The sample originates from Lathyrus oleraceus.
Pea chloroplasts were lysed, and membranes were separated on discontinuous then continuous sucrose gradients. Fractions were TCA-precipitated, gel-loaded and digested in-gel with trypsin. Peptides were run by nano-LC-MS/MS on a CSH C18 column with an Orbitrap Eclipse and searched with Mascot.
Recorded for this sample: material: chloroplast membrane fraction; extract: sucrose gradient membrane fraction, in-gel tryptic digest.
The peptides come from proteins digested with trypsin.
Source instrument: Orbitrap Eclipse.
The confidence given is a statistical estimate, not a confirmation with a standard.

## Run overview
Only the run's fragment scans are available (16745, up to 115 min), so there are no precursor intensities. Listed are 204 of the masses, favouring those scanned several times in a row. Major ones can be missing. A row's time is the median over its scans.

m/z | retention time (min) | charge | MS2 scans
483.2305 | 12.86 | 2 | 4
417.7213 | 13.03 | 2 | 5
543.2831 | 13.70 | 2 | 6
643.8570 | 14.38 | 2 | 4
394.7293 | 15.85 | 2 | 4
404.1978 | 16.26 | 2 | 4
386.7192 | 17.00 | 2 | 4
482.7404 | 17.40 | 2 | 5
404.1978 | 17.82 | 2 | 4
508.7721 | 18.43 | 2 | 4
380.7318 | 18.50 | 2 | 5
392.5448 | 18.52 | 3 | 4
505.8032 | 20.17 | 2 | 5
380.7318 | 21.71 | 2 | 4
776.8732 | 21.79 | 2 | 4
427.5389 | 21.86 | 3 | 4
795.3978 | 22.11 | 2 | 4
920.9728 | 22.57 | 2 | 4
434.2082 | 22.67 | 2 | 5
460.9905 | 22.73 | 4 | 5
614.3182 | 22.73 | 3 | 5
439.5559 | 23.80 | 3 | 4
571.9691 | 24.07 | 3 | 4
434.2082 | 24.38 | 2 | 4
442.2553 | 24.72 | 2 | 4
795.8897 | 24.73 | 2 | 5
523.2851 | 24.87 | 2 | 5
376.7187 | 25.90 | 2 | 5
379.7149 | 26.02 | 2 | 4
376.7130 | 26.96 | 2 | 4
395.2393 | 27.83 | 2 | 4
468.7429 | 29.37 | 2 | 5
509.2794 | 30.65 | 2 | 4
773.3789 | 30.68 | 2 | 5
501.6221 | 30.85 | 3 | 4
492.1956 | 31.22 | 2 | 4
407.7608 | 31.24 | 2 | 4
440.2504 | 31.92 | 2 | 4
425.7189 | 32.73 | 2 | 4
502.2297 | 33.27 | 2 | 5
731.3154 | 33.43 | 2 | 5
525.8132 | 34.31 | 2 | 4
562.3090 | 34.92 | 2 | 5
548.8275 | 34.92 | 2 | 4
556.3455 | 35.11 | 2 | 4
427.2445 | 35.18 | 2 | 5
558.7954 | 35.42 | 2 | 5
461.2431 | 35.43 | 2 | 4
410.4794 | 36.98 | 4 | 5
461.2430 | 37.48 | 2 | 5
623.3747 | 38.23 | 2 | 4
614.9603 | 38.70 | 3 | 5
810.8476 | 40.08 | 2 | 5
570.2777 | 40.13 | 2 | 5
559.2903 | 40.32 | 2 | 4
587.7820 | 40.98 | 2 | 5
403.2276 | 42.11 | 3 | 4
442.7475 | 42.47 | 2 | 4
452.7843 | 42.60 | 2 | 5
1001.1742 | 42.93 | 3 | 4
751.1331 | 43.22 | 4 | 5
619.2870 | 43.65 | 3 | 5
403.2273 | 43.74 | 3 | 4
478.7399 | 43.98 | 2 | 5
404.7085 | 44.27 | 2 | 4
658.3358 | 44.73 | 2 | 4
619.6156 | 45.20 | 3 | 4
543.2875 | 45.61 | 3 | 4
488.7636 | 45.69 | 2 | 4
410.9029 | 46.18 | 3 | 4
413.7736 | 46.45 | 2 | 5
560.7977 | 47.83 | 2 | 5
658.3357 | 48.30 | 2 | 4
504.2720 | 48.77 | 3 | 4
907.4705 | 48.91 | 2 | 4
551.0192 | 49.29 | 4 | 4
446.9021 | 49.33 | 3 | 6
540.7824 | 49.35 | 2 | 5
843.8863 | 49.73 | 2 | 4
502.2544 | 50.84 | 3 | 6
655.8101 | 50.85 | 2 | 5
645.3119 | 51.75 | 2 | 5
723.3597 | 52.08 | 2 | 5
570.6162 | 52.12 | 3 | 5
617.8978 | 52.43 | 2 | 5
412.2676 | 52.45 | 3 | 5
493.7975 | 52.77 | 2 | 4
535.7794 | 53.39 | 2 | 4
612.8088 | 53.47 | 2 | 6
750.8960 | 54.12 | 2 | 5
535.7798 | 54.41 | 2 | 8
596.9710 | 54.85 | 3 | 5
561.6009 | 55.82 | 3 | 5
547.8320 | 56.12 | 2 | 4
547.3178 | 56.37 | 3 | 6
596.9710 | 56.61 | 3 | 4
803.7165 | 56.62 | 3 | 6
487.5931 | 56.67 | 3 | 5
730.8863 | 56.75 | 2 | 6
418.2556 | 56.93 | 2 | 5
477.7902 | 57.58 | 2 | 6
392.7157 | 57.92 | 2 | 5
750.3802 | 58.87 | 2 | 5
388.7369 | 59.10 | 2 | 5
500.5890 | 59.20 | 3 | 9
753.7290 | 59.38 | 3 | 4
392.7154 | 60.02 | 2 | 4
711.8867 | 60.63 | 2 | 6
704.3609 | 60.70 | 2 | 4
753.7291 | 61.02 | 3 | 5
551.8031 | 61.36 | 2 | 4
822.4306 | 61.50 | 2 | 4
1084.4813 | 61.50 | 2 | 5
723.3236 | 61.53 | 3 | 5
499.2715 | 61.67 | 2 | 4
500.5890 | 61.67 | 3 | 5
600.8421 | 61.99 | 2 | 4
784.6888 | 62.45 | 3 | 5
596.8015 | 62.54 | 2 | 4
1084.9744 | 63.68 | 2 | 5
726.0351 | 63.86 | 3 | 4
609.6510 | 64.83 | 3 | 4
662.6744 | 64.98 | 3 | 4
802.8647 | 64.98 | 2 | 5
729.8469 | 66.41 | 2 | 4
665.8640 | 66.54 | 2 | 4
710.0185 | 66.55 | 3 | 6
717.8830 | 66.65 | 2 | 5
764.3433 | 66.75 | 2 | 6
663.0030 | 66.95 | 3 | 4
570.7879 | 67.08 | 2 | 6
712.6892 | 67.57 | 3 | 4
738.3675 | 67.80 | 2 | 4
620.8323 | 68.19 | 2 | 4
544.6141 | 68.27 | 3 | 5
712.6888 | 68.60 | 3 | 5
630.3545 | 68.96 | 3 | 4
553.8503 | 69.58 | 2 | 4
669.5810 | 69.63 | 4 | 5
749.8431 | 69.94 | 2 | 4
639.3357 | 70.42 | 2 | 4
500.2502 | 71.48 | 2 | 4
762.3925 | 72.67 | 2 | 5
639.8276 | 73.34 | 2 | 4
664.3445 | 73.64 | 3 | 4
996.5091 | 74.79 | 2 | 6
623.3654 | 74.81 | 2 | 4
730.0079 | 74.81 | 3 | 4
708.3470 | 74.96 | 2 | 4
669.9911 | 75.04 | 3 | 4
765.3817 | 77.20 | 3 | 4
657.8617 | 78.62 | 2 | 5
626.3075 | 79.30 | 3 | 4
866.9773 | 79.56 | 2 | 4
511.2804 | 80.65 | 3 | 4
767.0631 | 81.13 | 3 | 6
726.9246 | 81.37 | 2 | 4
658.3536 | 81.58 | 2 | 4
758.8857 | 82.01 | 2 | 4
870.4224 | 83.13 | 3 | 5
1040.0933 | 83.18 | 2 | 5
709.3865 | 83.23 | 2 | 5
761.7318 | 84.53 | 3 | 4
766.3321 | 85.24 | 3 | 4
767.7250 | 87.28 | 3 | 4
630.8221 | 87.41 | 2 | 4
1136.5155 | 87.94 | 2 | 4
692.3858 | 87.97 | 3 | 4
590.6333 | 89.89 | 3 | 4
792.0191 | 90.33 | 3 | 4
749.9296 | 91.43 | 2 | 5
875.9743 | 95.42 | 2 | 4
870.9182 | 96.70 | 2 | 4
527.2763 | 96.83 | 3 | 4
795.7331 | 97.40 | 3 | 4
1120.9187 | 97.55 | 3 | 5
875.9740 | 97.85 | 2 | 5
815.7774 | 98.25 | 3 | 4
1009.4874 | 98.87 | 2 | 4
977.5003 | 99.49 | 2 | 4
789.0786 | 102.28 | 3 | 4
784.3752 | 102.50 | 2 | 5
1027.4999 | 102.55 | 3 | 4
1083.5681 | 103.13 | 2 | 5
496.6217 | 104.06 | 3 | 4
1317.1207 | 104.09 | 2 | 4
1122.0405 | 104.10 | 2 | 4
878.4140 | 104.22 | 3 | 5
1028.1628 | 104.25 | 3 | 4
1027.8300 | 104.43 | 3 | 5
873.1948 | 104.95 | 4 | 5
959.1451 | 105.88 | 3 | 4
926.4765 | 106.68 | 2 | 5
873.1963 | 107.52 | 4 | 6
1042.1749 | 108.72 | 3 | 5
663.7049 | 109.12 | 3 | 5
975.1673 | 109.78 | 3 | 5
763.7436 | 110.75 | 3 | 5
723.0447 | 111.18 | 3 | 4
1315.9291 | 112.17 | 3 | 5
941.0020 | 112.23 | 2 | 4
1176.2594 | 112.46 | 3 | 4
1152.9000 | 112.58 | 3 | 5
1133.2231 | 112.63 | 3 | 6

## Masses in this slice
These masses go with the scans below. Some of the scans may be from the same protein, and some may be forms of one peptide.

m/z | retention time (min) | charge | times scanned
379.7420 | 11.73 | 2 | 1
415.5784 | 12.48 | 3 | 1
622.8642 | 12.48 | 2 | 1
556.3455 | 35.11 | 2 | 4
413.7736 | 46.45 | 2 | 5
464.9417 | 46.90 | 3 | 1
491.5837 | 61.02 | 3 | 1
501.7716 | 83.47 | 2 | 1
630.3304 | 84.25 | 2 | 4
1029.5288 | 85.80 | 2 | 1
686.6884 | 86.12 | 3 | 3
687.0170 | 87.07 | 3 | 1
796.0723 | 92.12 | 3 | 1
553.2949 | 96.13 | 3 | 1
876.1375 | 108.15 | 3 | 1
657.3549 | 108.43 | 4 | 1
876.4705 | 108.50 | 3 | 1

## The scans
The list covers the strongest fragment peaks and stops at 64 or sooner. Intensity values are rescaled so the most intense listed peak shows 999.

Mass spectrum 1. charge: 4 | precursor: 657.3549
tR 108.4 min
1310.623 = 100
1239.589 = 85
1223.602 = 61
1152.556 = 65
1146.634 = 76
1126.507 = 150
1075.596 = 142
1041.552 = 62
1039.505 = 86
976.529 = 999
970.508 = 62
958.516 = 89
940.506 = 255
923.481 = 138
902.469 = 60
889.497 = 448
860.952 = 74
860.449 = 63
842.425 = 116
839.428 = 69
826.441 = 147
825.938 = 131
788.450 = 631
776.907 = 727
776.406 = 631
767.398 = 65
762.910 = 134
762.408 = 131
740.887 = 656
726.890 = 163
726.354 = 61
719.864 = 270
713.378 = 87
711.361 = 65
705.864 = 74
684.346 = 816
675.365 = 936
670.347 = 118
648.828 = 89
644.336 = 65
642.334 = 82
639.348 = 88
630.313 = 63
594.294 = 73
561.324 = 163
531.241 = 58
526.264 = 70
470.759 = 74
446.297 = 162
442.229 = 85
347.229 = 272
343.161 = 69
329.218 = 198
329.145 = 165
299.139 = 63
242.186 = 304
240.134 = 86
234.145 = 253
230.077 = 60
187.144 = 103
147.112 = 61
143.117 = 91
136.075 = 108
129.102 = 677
Suggested sequence: IKSPSEAEKYYAIAVSTLNDVLSK (0.99)
Labelled peaks: 129.102 is y1-H2O | 136.075 is imm(Y) | 147.112 is y1 | 230.077 is internal ND | 234.145 is y2 | 242.186 is b2 | 329.145 is internal NDV | 329.218 is b3 | 343.161 is internal LND | 347.229 is y3 | 442.229 is internal LNDV | 446.297 is y4 | 526.264 is internal KYYA | 561.324 is y5 | 648.828 is b11++ | 675.365 is y6 | 684.346 is b12++ | 713.378 is b7 | 740.887 is b13++ | 767.398 is b14-H2O++ | 776.406 is b14++ | 776.907 is b14++ iso1 | 788.450 is y7 | 825.938 is b15++ | 826.441 is b15++ iso1 | 842.425 is b8 | 860.449 is b16-H2O++ | 860.952 is b16-H2O++ iso1 | 889.497 is y8 | 958.516 is y9-H2O | 976.529 is y9 | 1075.596 is y10 | 1146.634 is y11

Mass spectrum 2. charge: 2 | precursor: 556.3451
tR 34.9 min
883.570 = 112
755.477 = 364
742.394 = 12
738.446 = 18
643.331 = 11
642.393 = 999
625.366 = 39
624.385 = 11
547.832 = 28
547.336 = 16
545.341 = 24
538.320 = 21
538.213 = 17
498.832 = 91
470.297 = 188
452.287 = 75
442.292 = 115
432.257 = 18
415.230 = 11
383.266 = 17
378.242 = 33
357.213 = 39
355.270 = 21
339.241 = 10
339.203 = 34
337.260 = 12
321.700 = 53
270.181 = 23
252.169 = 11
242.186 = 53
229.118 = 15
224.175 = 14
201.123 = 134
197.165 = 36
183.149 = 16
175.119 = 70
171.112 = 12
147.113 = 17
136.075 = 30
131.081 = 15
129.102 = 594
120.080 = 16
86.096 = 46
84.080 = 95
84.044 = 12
Suggested sequence: DLKLPLKER (0.99)
Labelled peaks: 84.044 is imm(E-H2O) | 84.080 is imm(K-NH3) | 86.096 is imm(L/I) | 175.119 is y1 | 201.123 is a2 | 229.118 is b2 | 242.186 is internal LK | 321.700 is y5++ | 339.203 is b3-H2O | 339.241 is internal KLP | 355.270 is internal LKL | 357.213 is b3 | 378.242 is y6++ | 415.230 is y3-NH3 | 432.257 is y3 | 442.292 is y7++ | 452.287 is b4-H2O | 470.297 is b4 | 498.832 is y8++ | 545.341 is y4 | 547.336 is parent-H2O++ | 547.832 is parent-NH3++ | 624.385 is y5-H2O | 625.366 is y5-NH3 | 642.393 is y5 | 738.446 is y6-NH3 | 755.477 is y6 | 883.570 is y7

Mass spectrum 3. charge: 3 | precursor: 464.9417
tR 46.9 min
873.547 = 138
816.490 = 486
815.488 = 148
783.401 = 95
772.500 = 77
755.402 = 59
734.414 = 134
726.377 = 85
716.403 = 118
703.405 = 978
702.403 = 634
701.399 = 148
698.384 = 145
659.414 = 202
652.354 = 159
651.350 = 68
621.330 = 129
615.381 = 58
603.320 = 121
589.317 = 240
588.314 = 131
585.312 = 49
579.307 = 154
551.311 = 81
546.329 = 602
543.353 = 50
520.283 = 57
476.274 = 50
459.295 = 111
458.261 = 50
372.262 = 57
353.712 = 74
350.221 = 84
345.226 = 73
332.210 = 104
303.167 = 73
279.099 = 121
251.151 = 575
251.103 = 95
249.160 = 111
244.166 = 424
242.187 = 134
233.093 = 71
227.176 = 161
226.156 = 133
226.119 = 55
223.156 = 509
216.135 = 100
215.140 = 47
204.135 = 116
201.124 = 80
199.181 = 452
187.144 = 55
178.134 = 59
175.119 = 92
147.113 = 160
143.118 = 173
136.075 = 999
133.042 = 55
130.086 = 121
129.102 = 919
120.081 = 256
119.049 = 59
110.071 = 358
Suggested sequence: YDLKTIISSKPK (0.99)
Labelled peaks: 129.102 is y1-H2O | 130.086 is y1-NH3 | 136.075 is imm(Y) | 147.113 is y1 | 226.156 is y2-H2O | 244.166 is y2 | 251.103 is a2 | 279.099 is b2 | 303.167 is internal SSK | 372.262 is y3 | 458.261 is internal DLKT | 459.295 is y4 | 520.283 is b4 | 546.329 is y5 | 603.320 is b5-H2O | 615.381 is y11++ | 621.330 is b5 | 659.414 is y6 | 716.403 is b6-H2O | 734.414 is b6 | 772.500 is y7 | 873.547 is y8

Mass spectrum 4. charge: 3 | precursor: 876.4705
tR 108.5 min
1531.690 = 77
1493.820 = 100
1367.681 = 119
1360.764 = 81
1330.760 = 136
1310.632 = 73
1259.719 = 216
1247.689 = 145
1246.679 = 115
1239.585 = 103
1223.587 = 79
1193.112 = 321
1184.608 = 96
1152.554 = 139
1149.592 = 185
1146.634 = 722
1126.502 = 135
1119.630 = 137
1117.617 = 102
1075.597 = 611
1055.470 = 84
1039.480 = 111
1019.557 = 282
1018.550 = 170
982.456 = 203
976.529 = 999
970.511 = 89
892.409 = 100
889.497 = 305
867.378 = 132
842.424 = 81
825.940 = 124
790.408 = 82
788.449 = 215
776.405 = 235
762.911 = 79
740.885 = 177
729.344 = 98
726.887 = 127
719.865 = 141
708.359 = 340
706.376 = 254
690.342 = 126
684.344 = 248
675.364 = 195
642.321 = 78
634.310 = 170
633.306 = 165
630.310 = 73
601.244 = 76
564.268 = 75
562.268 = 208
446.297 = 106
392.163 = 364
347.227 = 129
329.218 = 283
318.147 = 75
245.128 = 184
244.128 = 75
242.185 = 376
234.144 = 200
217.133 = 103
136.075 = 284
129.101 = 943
Suggested sequence: IKSPSEAEKYYAIAVSTLNDVLSK isolated at M+1 (0.99)
Labelled peaks: 129.101 is y1-H2O | 136.075 is imm(Y) | 234.144 is y2 | 242.185 is b2 | 329.218 is b3 | 347.227 is y3 | 446.297 is y4 | 675.364 is y6 | 684.344 is b12++ | 740.885 is b13++ | 776.405 is b14++ | 788.449 is y7 | 825.940 is b15++ | 842.424 is b8 | 889.497 is y8 | 970.511 is b9 | 976.529 is y9 | 1075.597 is y10 | 1146.634 is y11 | 1149.592 is y21++ | 1193.112 is y22++ | 1259.719 is y12 | 1330.760 is y13 | 1367.681 is b12 | 1493.820 is y14

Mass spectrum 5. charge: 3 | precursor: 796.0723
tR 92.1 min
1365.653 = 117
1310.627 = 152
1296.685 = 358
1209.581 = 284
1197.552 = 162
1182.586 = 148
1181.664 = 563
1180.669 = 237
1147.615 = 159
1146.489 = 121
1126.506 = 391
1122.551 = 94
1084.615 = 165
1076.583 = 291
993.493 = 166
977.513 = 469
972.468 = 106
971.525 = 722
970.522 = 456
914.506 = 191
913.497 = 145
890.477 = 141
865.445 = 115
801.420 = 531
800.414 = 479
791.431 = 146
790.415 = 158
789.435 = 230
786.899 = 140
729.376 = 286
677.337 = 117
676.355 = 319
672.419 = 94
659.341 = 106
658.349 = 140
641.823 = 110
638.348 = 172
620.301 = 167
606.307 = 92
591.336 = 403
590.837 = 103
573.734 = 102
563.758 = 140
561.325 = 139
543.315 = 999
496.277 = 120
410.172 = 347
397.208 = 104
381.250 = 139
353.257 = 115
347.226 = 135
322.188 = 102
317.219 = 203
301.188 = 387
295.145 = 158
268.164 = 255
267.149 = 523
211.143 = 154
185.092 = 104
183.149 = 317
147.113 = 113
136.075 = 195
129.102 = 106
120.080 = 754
Relative to scan 1, the neutral mass is about 240.20 Da lighter. The peaks in common include scan 1's y1, y3 and y5.
Suggested sequence: SPSEAEKYYAIAVSTLN(deam)DVLSK (0.99)
Labelled peaks: 129.102 is y1-H2O | 136.075 is imm(Y) | 147.113 is y1 | 185.092 is b2 | 347.226 is y3 | 543.315 is y5-H2O | 561.325 is y5 | 563.758 is b10++ | 620.301 is b11++ | 658.349 is y6-H2O | 676.355 is y6 | 789.435 is y7 | 890.477 is y8 | 977.513 is y9 | 1076.583 is y10 | 1126.506 is b10 | 1147.615 is y11 | 1310.627 is b12

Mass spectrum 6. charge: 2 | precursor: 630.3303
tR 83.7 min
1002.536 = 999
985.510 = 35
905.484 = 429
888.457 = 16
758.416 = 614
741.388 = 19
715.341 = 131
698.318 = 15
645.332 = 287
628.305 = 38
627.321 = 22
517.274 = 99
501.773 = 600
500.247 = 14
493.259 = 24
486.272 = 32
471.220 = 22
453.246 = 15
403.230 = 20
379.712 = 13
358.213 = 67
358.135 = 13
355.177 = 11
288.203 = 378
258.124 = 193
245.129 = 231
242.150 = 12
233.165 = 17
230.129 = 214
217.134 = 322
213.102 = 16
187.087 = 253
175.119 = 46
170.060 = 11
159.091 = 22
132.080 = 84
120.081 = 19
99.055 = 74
Suggested sequence: AWPFLQNDLR (0.99)
Labelled peaks: 120.081 is imm(F) | 159.091 is imm(W) | 175.119 is y1 | 217.134 is internal PF-CO | 230.129 is a2 | 242.150 is internal LQ | 245.129 is internal PF | 258.124 is b2 | 288.203 is y2 | 355.177 is b3 | 358.135 is internal QND | 358.213 is internal PFL | 379.712 is y6++ | 403.230 is y3 | 453.246 is y7++ | 471.220 is internal LQND | 486.272 is internal PFLQ | 493.259 is y8-NH3++ | 500.247 is y4-NH3 | 501.773 is y8++ | 517.274 is y4 | 627.321 is y5-H2O | 628.305 is y5-NH3 | 645.332 is y5 | 715.341 is internal PFLQND | 741.388 is y6-NH3 | 758.416 is y6 | 888.457 is y7-NH3 | 905.484 is y7 | 985.510 is y8-NH3 | 1002.536 is y8

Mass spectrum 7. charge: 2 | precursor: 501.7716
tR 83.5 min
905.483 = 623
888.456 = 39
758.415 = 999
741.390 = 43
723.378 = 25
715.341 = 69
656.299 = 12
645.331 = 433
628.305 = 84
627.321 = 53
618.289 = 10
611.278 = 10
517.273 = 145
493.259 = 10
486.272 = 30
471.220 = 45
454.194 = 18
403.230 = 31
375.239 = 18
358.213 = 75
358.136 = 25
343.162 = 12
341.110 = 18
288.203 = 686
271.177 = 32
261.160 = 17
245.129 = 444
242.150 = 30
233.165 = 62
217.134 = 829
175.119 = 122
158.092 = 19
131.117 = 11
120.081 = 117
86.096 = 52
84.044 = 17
Against scan 6, this peptide measures about 257.12 Da lighter. The peaks in common include scan 6's y1, y2, y3, y4, y5, y6 and y7.
Suggested sequence: PFLQNDLR (0.99)
Labelled peaks: 84.044 is imm(Q-NH3) | 86.096 is imm(L/I) | 120.081 is imm(F) | 158.092 is y1-NH3 | 175.119 is y1 | 217.134 is a2 | 233.165 is internal FL-CO | 242.150 is internal LQ | 245.129 is b2 | 261.160 is internal FL | 271.177 is y2-NH3 | 288.203 is y2 | 343.162 is internal NDL | 358.136 is internal QND | 358.213 is b3 | 403.230 is y3 | 471.220 is internal LQND | 486.272 is b4 | 493.259 is parent-NH3++ | 517.273 is y4 | 627.321 is y5-H2O | 628.305 is y5-NH3 | 645.331 is y5 | 715.341 is b6 | 741.390 is y6-NH3 | 758.415 is y6 | 888.456 is y7-NH3 | 905.483 is y7

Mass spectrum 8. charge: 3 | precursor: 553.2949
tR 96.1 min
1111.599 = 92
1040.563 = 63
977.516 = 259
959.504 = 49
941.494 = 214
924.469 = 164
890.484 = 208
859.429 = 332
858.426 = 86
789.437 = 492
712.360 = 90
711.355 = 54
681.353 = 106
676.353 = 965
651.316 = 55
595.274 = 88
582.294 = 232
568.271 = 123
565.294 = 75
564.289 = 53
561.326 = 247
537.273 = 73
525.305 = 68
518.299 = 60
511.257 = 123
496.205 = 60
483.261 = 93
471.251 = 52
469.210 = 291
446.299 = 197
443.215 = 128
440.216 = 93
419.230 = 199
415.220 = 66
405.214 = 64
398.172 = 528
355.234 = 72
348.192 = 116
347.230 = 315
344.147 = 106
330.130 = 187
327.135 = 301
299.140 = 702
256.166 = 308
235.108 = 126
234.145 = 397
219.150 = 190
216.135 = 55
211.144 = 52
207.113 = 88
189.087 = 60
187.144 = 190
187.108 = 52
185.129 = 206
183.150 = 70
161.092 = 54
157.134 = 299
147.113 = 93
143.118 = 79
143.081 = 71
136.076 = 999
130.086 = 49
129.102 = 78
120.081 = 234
Compared with scan 5, this peptide measures about 728.33 Da lighter. Shared peaks include scan 5's y1, y3, y5, y6, y7, y8 and y9. Shifted by that mass: scan 5's b10 to 398.172 (b3 here), b12 to 582.294 (b5 here).
Suggested sequence: YYAIAVSTLN(deam)DVLSK (0.99)
Labelled peaks: 129.102 is y1-H2O | 130.086 is y1-NH3 | 136.076 is imm(Y) | 147.113 is y1 | 157.134 is internal AI-CO | 161.092 is internal ST-CO | 185.129 is internal AI | 187.108 is internal VS | 189.087 is internal ST | 207.113 is internal YA-CO | 216.135 is y2-H2O | 234.145 is y2 | 235.108 is internal YA | 256.166 is internal AIA | 299.140 is a2 | 327.135 is b2 | 330.130 is internal N(deam)DV | 344.147 is internal LN(deam)D | 347.230 is y3 | 348.192 is internal YAI | 355.234 is internal AIAV | 398.172 is b3 | 415.220 is internal DVLS | 419.230 is internal YAIA | 443.215 is internal LN(deam)DV | 446.299 is y4 | 483.261 is a4 | 511.257 is b4 | 561.326 is y5 | 582.294 is b5 | 676.353 is y6 | 789.437 is y7 | 890.484 is y8 | 959.504 is y9-H2O | 977.516 is y9

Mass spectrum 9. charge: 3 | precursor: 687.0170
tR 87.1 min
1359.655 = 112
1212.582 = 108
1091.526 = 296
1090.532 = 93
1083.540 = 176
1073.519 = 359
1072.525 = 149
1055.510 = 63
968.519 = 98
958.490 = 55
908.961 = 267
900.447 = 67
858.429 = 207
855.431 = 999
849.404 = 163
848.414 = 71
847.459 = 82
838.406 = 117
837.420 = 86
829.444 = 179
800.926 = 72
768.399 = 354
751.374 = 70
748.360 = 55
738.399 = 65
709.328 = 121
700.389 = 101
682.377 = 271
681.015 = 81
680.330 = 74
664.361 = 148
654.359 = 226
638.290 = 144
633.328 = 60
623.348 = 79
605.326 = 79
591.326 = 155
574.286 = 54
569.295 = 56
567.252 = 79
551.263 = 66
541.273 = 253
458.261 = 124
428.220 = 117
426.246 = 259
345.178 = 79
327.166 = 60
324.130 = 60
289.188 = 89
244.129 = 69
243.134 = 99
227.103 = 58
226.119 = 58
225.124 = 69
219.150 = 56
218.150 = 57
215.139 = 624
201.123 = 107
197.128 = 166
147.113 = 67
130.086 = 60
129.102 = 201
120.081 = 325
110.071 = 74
Suggested sequence: ELTDKLFQ(deam)DISNLDHAAK (0.99)
Labelled peaks: 110.071 is imm(H) | 120.081 is imm(F) | 129.102 is y1-H2O | 130.086 is y1-NH3 | 147.113 is y1 | 201.123 is y2-NH3 | 215.139 is a2 | 218.150 is y2 | 225.124 is b2-H2O | 243.134 is b2 | 244.129 is internal DK | 289.188 is y3 | 324.130 is internal DHA | 327.166 is internal TDK-H2O | 345.178 is internal TDK | 426.246 is y4 | 428.220 is y8++ | 458.261 is internal LTDK | 541.273 is y5 | 569.295 is b5-H2O | 654.359 is y6 | 680.330 is y12++ | 681.015 is parent-H2O+++ | 682.377 is b6-H2O | 700.389 is b6 | 751.374 is y7-NH3 | 768.399 is y7 | 800.926 is y14++ | 829.444 is b7-H2O | 837.420 is y8-H2O | 838.406 is y8-NH3 | 847.459 is b7 | 855.431 is y8 | 858.429 is y15++ | 900.447 is y16-NH3++ | 908.961 is y16++ | 958.490 is b8-H2O | 968.519 is y9 | 1073.519 is b9-H2O | 1083.540 is y10 | 1091.526 is b9 | 1212.582 is y11 | 1359.655 is y12

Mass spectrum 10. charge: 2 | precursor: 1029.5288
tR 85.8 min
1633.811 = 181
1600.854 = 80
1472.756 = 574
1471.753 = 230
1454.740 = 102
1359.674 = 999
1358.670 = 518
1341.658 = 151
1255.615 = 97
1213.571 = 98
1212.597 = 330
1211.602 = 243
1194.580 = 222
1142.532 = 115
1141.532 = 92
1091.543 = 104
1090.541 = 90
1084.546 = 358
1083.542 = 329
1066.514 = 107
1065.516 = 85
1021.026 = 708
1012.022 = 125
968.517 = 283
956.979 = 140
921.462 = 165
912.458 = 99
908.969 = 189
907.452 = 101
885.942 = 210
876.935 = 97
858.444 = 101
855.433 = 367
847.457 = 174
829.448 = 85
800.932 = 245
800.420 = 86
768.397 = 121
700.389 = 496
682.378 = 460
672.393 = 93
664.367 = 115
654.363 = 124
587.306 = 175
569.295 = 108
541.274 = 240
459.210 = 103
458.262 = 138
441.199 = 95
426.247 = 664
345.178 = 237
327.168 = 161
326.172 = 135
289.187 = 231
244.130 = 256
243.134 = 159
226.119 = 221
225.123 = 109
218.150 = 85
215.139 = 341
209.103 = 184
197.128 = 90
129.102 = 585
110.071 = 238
Relative to scan 9, the neutral mass is about 0.99 Da lighter. Shared peaks include scan 9's y3, y4, y5, y6, y7, y8, y9 and y10. Moved by the same mass: that scan's b9 to 1090.541, y11 to 1211.602, y12 to 1358.670.
Suggested sequence: ELTDKLFQDISNLDHAAK (0.99)
Labelled peaks: 110.071 is imm(H) | 129.102 is y1-H2O | 209.103 is internal HA | 215.139 is a2 | 218.150 is y2 | 225.123 is b2-H2O | 243.134 is b2 | 244.130 is internal DK | 289.187 is y3 | 326.172 is b3-H2O | 327.168 is internal TDK-H2O | 345.178 is internal TDK | 426.247 is y4 | 441.199 is b4-H2O | 458.262 is internal LTDK | 459.210 is b4 | 541.274 is y5 | 569.295 is b5-H2O | 587.306 is b5 | 654.363 is y6 | 672.393 is a6 | 682.378 is b6-H2O | 700.389 is b6 | 768.397 is y7 | 829.448 is b7-H2O | 847.457 is b7 | 855.433 is y8 | 876.935 is b15-NH3++ | 968.517 is y9 | 1021.026 is parent-NH3++ | 1066.514 is y10-NH3 | 1083.542 is y10 | 1084.546 is y10 iso1 | 1090.541 is b9 | 1091.543 is b9 iso1 | 1194.580 is y11-NH3 | 1211.602 is y11 | 1212.597 is y11 iso1 | 1358.670 is y12 | 1454.740 is y13-NH3 | 1471.753 is y13

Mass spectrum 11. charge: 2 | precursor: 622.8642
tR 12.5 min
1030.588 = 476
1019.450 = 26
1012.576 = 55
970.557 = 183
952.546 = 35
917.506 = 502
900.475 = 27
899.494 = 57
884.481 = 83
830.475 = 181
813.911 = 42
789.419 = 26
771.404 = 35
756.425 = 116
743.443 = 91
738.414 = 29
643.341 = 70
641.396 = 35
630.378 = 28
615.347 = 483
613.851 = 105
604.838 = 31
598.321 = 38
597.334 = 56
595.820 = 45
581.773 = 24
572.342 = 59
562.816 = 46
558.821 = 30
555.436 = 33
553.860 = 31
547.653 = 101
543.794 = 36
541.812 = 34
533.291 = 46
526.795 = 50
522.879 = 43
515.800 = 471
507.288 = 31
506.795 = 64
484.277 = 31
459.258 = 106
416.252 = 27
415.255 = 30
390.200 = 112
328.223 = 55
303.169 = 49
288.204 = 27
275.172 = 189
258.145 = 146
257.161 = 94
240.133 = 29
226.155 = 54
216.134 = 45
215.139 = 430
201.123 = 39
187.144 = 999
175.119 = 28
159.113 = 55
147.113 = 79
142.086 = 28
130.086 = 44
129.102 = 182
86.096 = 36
Suggested sequence: TIISSKPKDQK (0.99)
Labelled peaks: 86.096 is imm(L/I) | 129.102 is y1-H2O | 130.086 is y1-NH3 | 147.113 is y1 | 187.144 is a2 | 201.123 is internal IS | 215.139 is b2 | 216.134 is internal SK | 226.155 is internal KP | 257.161 is y2-H2O | 258.145 is y2-NH3 | 275.172 is y2 | 303.169 is internal SSK | 328.223 is b3 | 390.200 is y3 | 415.255 is b4 | 416.252 is internal ISSK | 459.258 is y8++ | 484.277 is b5-H2O | 506.795 is y9-H2O++ | 507.288 is y9-NH3++ | 515.800 is y9++ | 572.342 is y10++ | 597.334 is y5-H2O | 598.321 is y5-NH3 | 615.347 is y5 | 630.378 is b6 | 743.443 is y6 | 830.475 is y7 | 899.494 is y8-H2O | 900.475 is y8-NH3 | 917.506 is y8 | 952.546 is b9-H2O | 970.557 is b9 | 1012.576 is y9-H2O | 1030.588 is y9

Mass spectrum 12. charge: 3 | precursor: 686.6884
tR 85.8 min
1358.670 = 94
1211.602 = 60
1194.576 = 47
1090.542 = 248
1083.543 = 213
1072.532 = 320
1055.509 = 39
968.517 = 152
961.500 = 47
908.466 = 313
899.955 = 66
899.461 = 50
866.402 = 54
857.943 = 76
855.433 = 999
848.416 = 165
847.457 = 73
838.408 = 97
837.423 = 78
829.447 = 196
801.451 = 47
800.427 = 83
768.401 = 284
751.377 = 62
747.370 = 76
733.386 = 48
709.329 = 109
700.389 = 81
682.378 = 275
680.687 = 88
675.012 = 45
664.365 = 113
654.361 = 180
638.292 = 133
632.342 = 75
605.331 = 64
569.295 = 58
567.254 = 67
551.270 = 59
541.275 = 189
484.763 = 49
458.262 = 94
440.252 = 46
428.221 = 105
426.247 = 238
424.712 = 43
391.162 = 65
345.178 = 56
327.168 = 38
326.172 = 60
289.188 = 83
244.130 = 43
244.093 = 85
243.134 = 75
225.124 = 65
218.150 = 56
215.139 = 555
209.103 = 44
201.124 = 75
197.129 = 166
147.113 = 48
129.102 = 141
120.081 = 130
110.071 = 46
The same neutral mass as scan 10, in a different charge state and at about the same time. The peaks in common include that scan's y5, y6, y7, y8, y9, y10, y11 and y12.
Suggested sequence: ELTDKLFQDISNLDHAAK (0.99)
Labelled peaks: 110.071 is imm(H) | 120.081 is imm(F) | 129.102 is y1-H2O | 147.113 is y1 | 201.124 is y2-NH3 | 209.103 is internal HA | 215.139 is a2 | 218.150 is y2 | 225.124 is b2-H2O | 243.134 is b2 | 244.093 is internal QD | 244.130 is internal DK | 289.188 is y3 | 326.172 is b3-H2O | 327.168 is internal TDK-H2O | 345.178 is internal TDK | 391.162 is internal FQD | 426.247 is y4 | 428.221 is y8++ | 458.262 is internal LTDK | 484.763 is y9++ | 541.275 is y5 | 569.295 is b5-H2O | 654.361 is y6 | 680.687 is parent-H2O+++ | 682.378 is b6-H2O | 700.389 is b6 | 751.377 is y7-NH3 | 768.401 is y7 | 800.427 is y14++ | 829.447 is b7-H2O | 837.423 is y8-H2O | 838.408 is y8-NH3 | 847.457 is b7 | 855.433 is y8 | 857.943 is y15++ | 899.461 is y16-H2O++ | 899.955 is y16-NH3++ | 908.466 is y16++ | 968.517 is y9 | 1072.532 is b9-H2O | 1083.543 is y10 | 1090.542 is b9 | 1194.576 is y11-NH3 | 1211.602 is y11 | 1358.670 is y12

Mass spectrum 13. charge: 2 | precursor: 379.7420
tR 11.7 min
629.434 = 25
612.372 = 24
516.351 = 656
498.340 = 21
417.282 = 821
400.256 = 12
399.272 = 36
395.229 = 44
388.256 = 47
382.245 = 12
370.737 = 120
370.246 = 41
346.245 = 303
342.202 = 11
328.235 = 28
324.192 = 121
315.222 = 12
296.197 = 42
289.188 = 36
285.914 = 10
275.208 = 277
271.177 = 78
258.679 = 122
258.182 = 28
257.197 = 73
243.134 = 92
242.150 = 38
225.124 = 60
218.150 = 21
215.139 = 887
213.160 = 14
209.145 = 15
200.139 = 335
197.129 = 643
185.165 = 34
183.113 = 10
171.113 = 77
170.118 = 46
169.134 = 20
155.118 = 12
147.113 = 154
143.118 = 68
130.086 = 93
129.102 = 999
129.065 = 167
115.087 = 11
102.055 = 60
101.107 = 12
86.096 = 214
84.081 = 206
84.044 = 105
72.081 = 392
Suggested sequence: EIVAAKK (0.99)
Labelled peaks: 72.081 is imm(V) | 84.044 is imm(E-H2O) | 84.081 is imm(K-NH3) | 86.096 is imm(L/I) | 101.107 is imm(K) | 102.055 is a1 | 129.102 is y1-H2O | 130.086 is y1-NH3 | 143.118 is internal VA-CO | 147.113 is y1 | 171.113 is internal VA | 185.165 is internal IV-CO | 200.139 is internal AK | 209.145 is y4++ | 213.160 is internal IV | 215.139 is a2 | 225.124 is b2-H2O | 242.150 is internal VAA | 243.134 is b2 | 257.197 is y2-H2O | 258.182 is y2-NH3 | 258.679 is y5++ | 271.177 is internal AAK | 275.208 is y2 | 315.222 is y6++ | 324.192 is b3-H2O | 328.235 is y3-H2O | 342.202 is b3 | 346.245 is y3 | 370.246 is internal VAAK | 370.737 is parent-H2O++ | 395.229 is b4-H2O | 399.272 is y4-H2O | 400.256 is y4-NH3 | 417.282 is y4 | 516.351 is y5 | 612.372 is b6 | 629.434 is y6

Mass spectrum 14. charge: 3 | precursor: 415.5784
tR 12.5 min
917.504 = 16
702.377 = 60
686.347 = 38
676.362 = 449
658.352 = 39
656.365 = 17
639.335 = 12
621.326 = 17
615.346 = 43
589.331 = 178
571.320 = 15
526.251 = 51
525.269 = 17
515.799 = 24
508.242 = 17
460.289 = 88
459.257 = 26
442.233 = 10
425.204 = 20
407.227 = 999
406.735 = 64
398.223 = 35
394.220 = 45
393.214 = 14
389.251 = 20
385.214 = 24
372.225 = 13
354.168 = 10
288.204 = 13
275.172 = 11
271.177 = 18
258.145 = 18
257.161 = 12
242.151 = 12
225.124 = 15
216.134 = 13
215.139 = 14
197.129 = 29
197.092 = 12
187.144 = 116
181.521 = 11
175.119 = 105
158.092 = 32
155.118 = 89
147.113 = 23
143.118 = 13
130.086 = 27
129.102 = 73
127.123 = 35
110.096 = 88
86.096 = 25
The same neutral mass as scan 11, in a different charge state and at about the same time. Recurring here: that scan's b2, y1, y2, y5, y8, y8++ and y9++.
Suggested sequence: TIISSKPKDQK (0.99)
Labelled peaks: 86.096 is imm(L/I) | 129.102 is y1-H2O | 130.086 is y1-NH3 | 147.113 is y1 | 187.144 is a2 | 197.129 is b2-H2O | 215.139 is b2 | 216.134 is internal SK | 257.161 is y2-H2O | 258.145 is y2-NH3 | 275.172 is y2 | 372.225 is y6++ | 406.735 is y7-H2O++ | 407.227 is y7-NH3++ | 459.257 is y8++ | 515.799 is y9++ | 615.346 is y5 | 917.504 is y8

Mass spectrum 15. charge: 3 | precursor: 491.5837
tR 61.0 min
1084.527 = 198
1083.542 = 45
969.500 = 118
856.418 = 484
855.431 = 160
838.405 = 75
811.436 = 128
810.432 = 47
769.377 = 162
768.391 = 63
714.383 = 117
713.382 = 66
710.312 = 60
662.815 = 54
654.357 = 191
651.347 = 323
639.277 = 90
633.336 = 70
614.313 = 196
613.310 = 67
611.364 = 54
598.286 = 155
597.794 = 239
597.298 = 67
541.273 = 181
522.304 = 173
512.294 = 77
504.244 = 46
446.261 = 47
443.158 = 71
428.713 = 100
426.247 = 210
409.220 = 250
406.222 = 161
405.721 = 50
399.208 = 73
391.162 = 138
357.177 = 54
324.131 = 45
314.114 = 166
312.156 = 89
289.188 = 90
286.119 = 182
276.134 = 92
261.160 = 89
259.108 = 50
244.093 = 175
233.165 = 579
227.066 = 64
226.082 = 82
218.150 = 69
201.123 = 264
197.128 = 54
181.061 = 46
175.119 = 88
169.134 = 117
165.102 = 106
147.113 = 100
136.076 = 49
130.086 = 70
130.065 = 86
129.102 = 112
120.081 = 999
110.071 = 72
Against scan 9, the neutral mass is about 586.30 Da lighter. Shared peaks include that scan's y1, y2, y3, y4, y5 and y6. Moved by the same mass: that scan's b7 to 261.160 (b2 here).
Suggested sequence: LFQDISN(deam)LDHAAK (0.98)
Labelled peaks: 110.071 is imm(H) | 120.081 is imm(F) | 129.102 is y1-H2O | 130.086 is y1-NH3 | 147.113 is y1 | 201.123 is y2-NH3 | 218.150 is y2 | 233.165 is a2 | 244.093 is internal QD | 261.160 is b2 | 276.134 is internal FQ | 289.188 is y3 | 324.131 is internal DHA | 357.177 is internal QDI | 391.162 is internal FQD | 409.220 is y4-NH3 | 426.247 is y4 | 428.713 is y8++ | 504.244 is b4 | 541.273 is y5 | 597.794 is y11-H2O++ | 598.286 is y11-NH3++ | 654.357 is y6 | 769.377 is y7 | 838.405 is y8-H2O | 856.418 is y8 | 969.500 is y9 | 1084.527 is y10

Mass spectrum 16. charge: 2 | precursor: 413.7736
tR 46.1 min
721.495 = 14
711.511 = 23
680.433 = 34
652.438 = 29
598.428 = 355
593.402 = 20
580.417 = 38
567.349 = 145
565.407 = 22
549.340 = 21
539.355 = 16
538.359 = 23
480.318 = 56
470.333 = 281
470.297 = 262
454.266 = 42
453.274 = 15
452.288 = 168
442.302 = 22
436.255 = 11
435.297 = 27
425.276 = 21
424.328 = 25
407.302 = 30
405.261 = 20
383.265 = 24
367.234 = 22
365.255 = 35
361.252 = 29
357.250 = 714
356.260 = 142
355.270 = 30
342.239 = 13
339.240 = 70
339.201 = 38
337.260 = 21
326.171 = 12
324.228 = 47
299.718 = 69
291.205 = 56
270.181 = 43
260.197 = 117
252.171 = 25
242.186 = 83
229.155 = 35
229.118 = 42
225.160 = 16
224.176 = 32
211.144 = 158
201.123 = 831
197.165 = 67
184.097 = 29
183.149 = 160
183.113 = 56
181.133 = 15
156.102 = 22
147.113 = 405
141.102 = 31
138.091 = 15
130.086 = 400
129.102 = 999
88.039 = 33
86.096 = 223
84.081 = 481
Compared with scan 2, this peptide measures about 285.14 Da lighter. The peaks in common include scan 2's b2 and b4. Moved by the same mass: that scan's y3 to 147.113 (y1 here), y4 to 260.197 (y2 here), y5 to 357.250 (y3 here), y6 to 470.333 (y4 here), y7 to 598.428 (y5 here).
Suggested sequence: DLKLPLK (0.99)
Labelled peaks: 84.081 is imm(K-NH3) | 86.096 is imm(L/I) | 88.039 is a1 | 129.102 is y1-H2O | 130.086 is y1-NH3 | 147.113 is y1 | 183.149 is internal LP-CO | 201.123 is a2 | 211.144 is internal LP | 229.118 is b2 | 242.186 is y2-H2O | 260.197 is y2 | 291.205 is y5-NH3++ | 299.718 is y5++ | 324.228 is internal LPL | 339.201 is b3-H2O | 339.240 is y3-H2O | 355.270 is internal LKL | 356.260 is y6++ | 357.250 is y3 | 405.261 is parent-NH3++ | 442.302 is a4 | 452.288 is b4-H2O | 453.274 is b4-NH3 | 470.297 is b4 | 470.333 is y4 | 539.355 is a5 | 549.340 is b5-H2O | 567.349 is b5 | 598.428 is y5 | 652.438 is a6 | 680.433 is b6 | 711.511 is y6

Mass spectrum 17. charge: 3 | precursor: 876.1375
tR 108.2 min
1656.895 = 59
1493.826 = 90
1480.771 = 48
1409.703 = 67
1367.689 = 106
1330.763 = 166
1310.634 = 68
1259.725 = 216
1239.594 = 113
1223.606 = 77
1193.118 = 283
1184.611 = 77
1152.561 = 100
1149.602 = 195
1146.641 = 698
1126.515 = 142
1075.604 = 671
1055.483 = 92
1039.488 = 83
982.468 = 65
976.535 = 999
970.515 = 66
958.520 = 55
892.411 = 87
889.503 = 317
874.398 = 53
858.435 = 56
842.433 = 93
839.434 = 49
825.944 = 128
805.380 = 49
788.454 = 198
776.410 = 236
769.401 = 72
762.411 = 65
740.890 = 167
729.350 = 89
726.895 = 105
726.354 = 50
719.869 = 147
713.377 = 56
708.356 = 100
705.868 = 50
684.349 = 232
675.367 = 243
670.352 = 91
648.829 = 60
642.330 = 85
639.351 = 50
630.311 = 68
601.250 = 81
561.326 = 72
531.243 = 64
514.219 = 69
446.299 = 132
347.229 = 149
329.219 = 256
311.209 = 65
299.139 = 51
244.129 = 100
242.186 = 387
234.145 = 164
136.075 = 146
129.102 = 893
Same neutral mass as scan 1, in a different charge state and at about the same time. The peaks in common include that scan's y4, y5, y6, y7, y8, y9, y10 and y11.
Suggested sequence: IKSPSEAEKYYAIAVSTLNDVLSK (0.99)
Labelled peaks: 129.102 is y1-H2O | 136.075 is imm(Y) | 234.145 is y2 | 242.186 is b2 | 311.209 is b3-H2O | 329.219 is b3 | 347.229 is y3 | 446.299 is y4 | 514.219 is internal PSEAE | 561.326 is y5 | 648.829 is b11++ | 675.367 is y6 | 684.349 is b12++ | 740.890 is b13++ | 776.410 is b14++ | 788.454 is y7 | 825.944 is b15++ | 842.433 is b8 | 889.503 is y8 | 958.520 is y9-H2O | 970.515 is b9 | 976.535 is y9 | 1075.604 is y10 | 1146.641 is y11 | 1149.602 is y21++ | 1184.611 is y22-NH3++ | 1193.118 is y22++ | 1259.725 is y12 | 1330.763 is y13 | 1367.689 is b12 | 1480.771 is b13 | 1493.826 is y14 | 1656.895 is y15

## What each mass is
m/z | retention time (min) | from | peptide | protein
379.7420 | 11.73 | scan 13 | EIVAAKK | psbQ
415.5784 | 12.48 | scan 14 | TIISSKPKDQK | psbQ
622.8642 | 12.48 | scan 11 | TIISSKPKDQK | psbQ
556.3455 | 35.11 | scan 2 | DLKLPLKER | psbQ
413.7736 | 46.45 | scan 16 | DLKLPLK | psbQ
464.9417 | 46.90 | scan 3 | YDLKTIISSKPK | psbQ
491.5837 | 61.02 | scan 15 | LFQDISN(deam)LDHAAK | psbQ
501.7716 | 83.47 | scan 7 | PFLQNDLR | psbQ
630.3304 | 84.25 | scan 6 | AWPFLQNDLR | psbQ
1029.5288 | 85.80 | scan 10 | ELTDKLFQDISNLDHAAK | psbQ
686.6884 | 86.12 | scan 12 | ELTDKLFQDISNLDHAAK | psbQ
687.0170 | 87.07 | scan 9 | ELTDKLFQ(deam)DISNLDHAAK | psbQ
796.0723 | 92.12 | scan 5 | SPSEAEKYYAIAVSTLN(deam)DVLSK | psbQ
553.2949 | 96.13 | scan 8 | YYAIAVSTLN(deam)DVLSK | psbQ
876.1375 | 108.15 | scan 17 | IKSPSEAEKYYAIAVSTLNDVLSK | psbQ
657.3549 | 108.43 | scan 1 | IKSPSEAEKYYAIAVSTLNDVLSK | psbQ
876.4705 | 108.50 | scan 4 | IKSPSEAEKYYAIAVSTLNDVLSK isolated at M+1 | psbQ

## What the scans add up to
- Scans 1, 2, 3, 4, 5, 6, 7, 8, 9, 10, 11, 12, 13, 14, 15, 16 and 17: 12 peptides of 16 kDa subunit of oxygen evolving system of photosystem II (psbQ, Q7Y1T5). These scans cover residues 114-122, 143-149, 155-164, 172-186 and 191-232 of its 234 residues.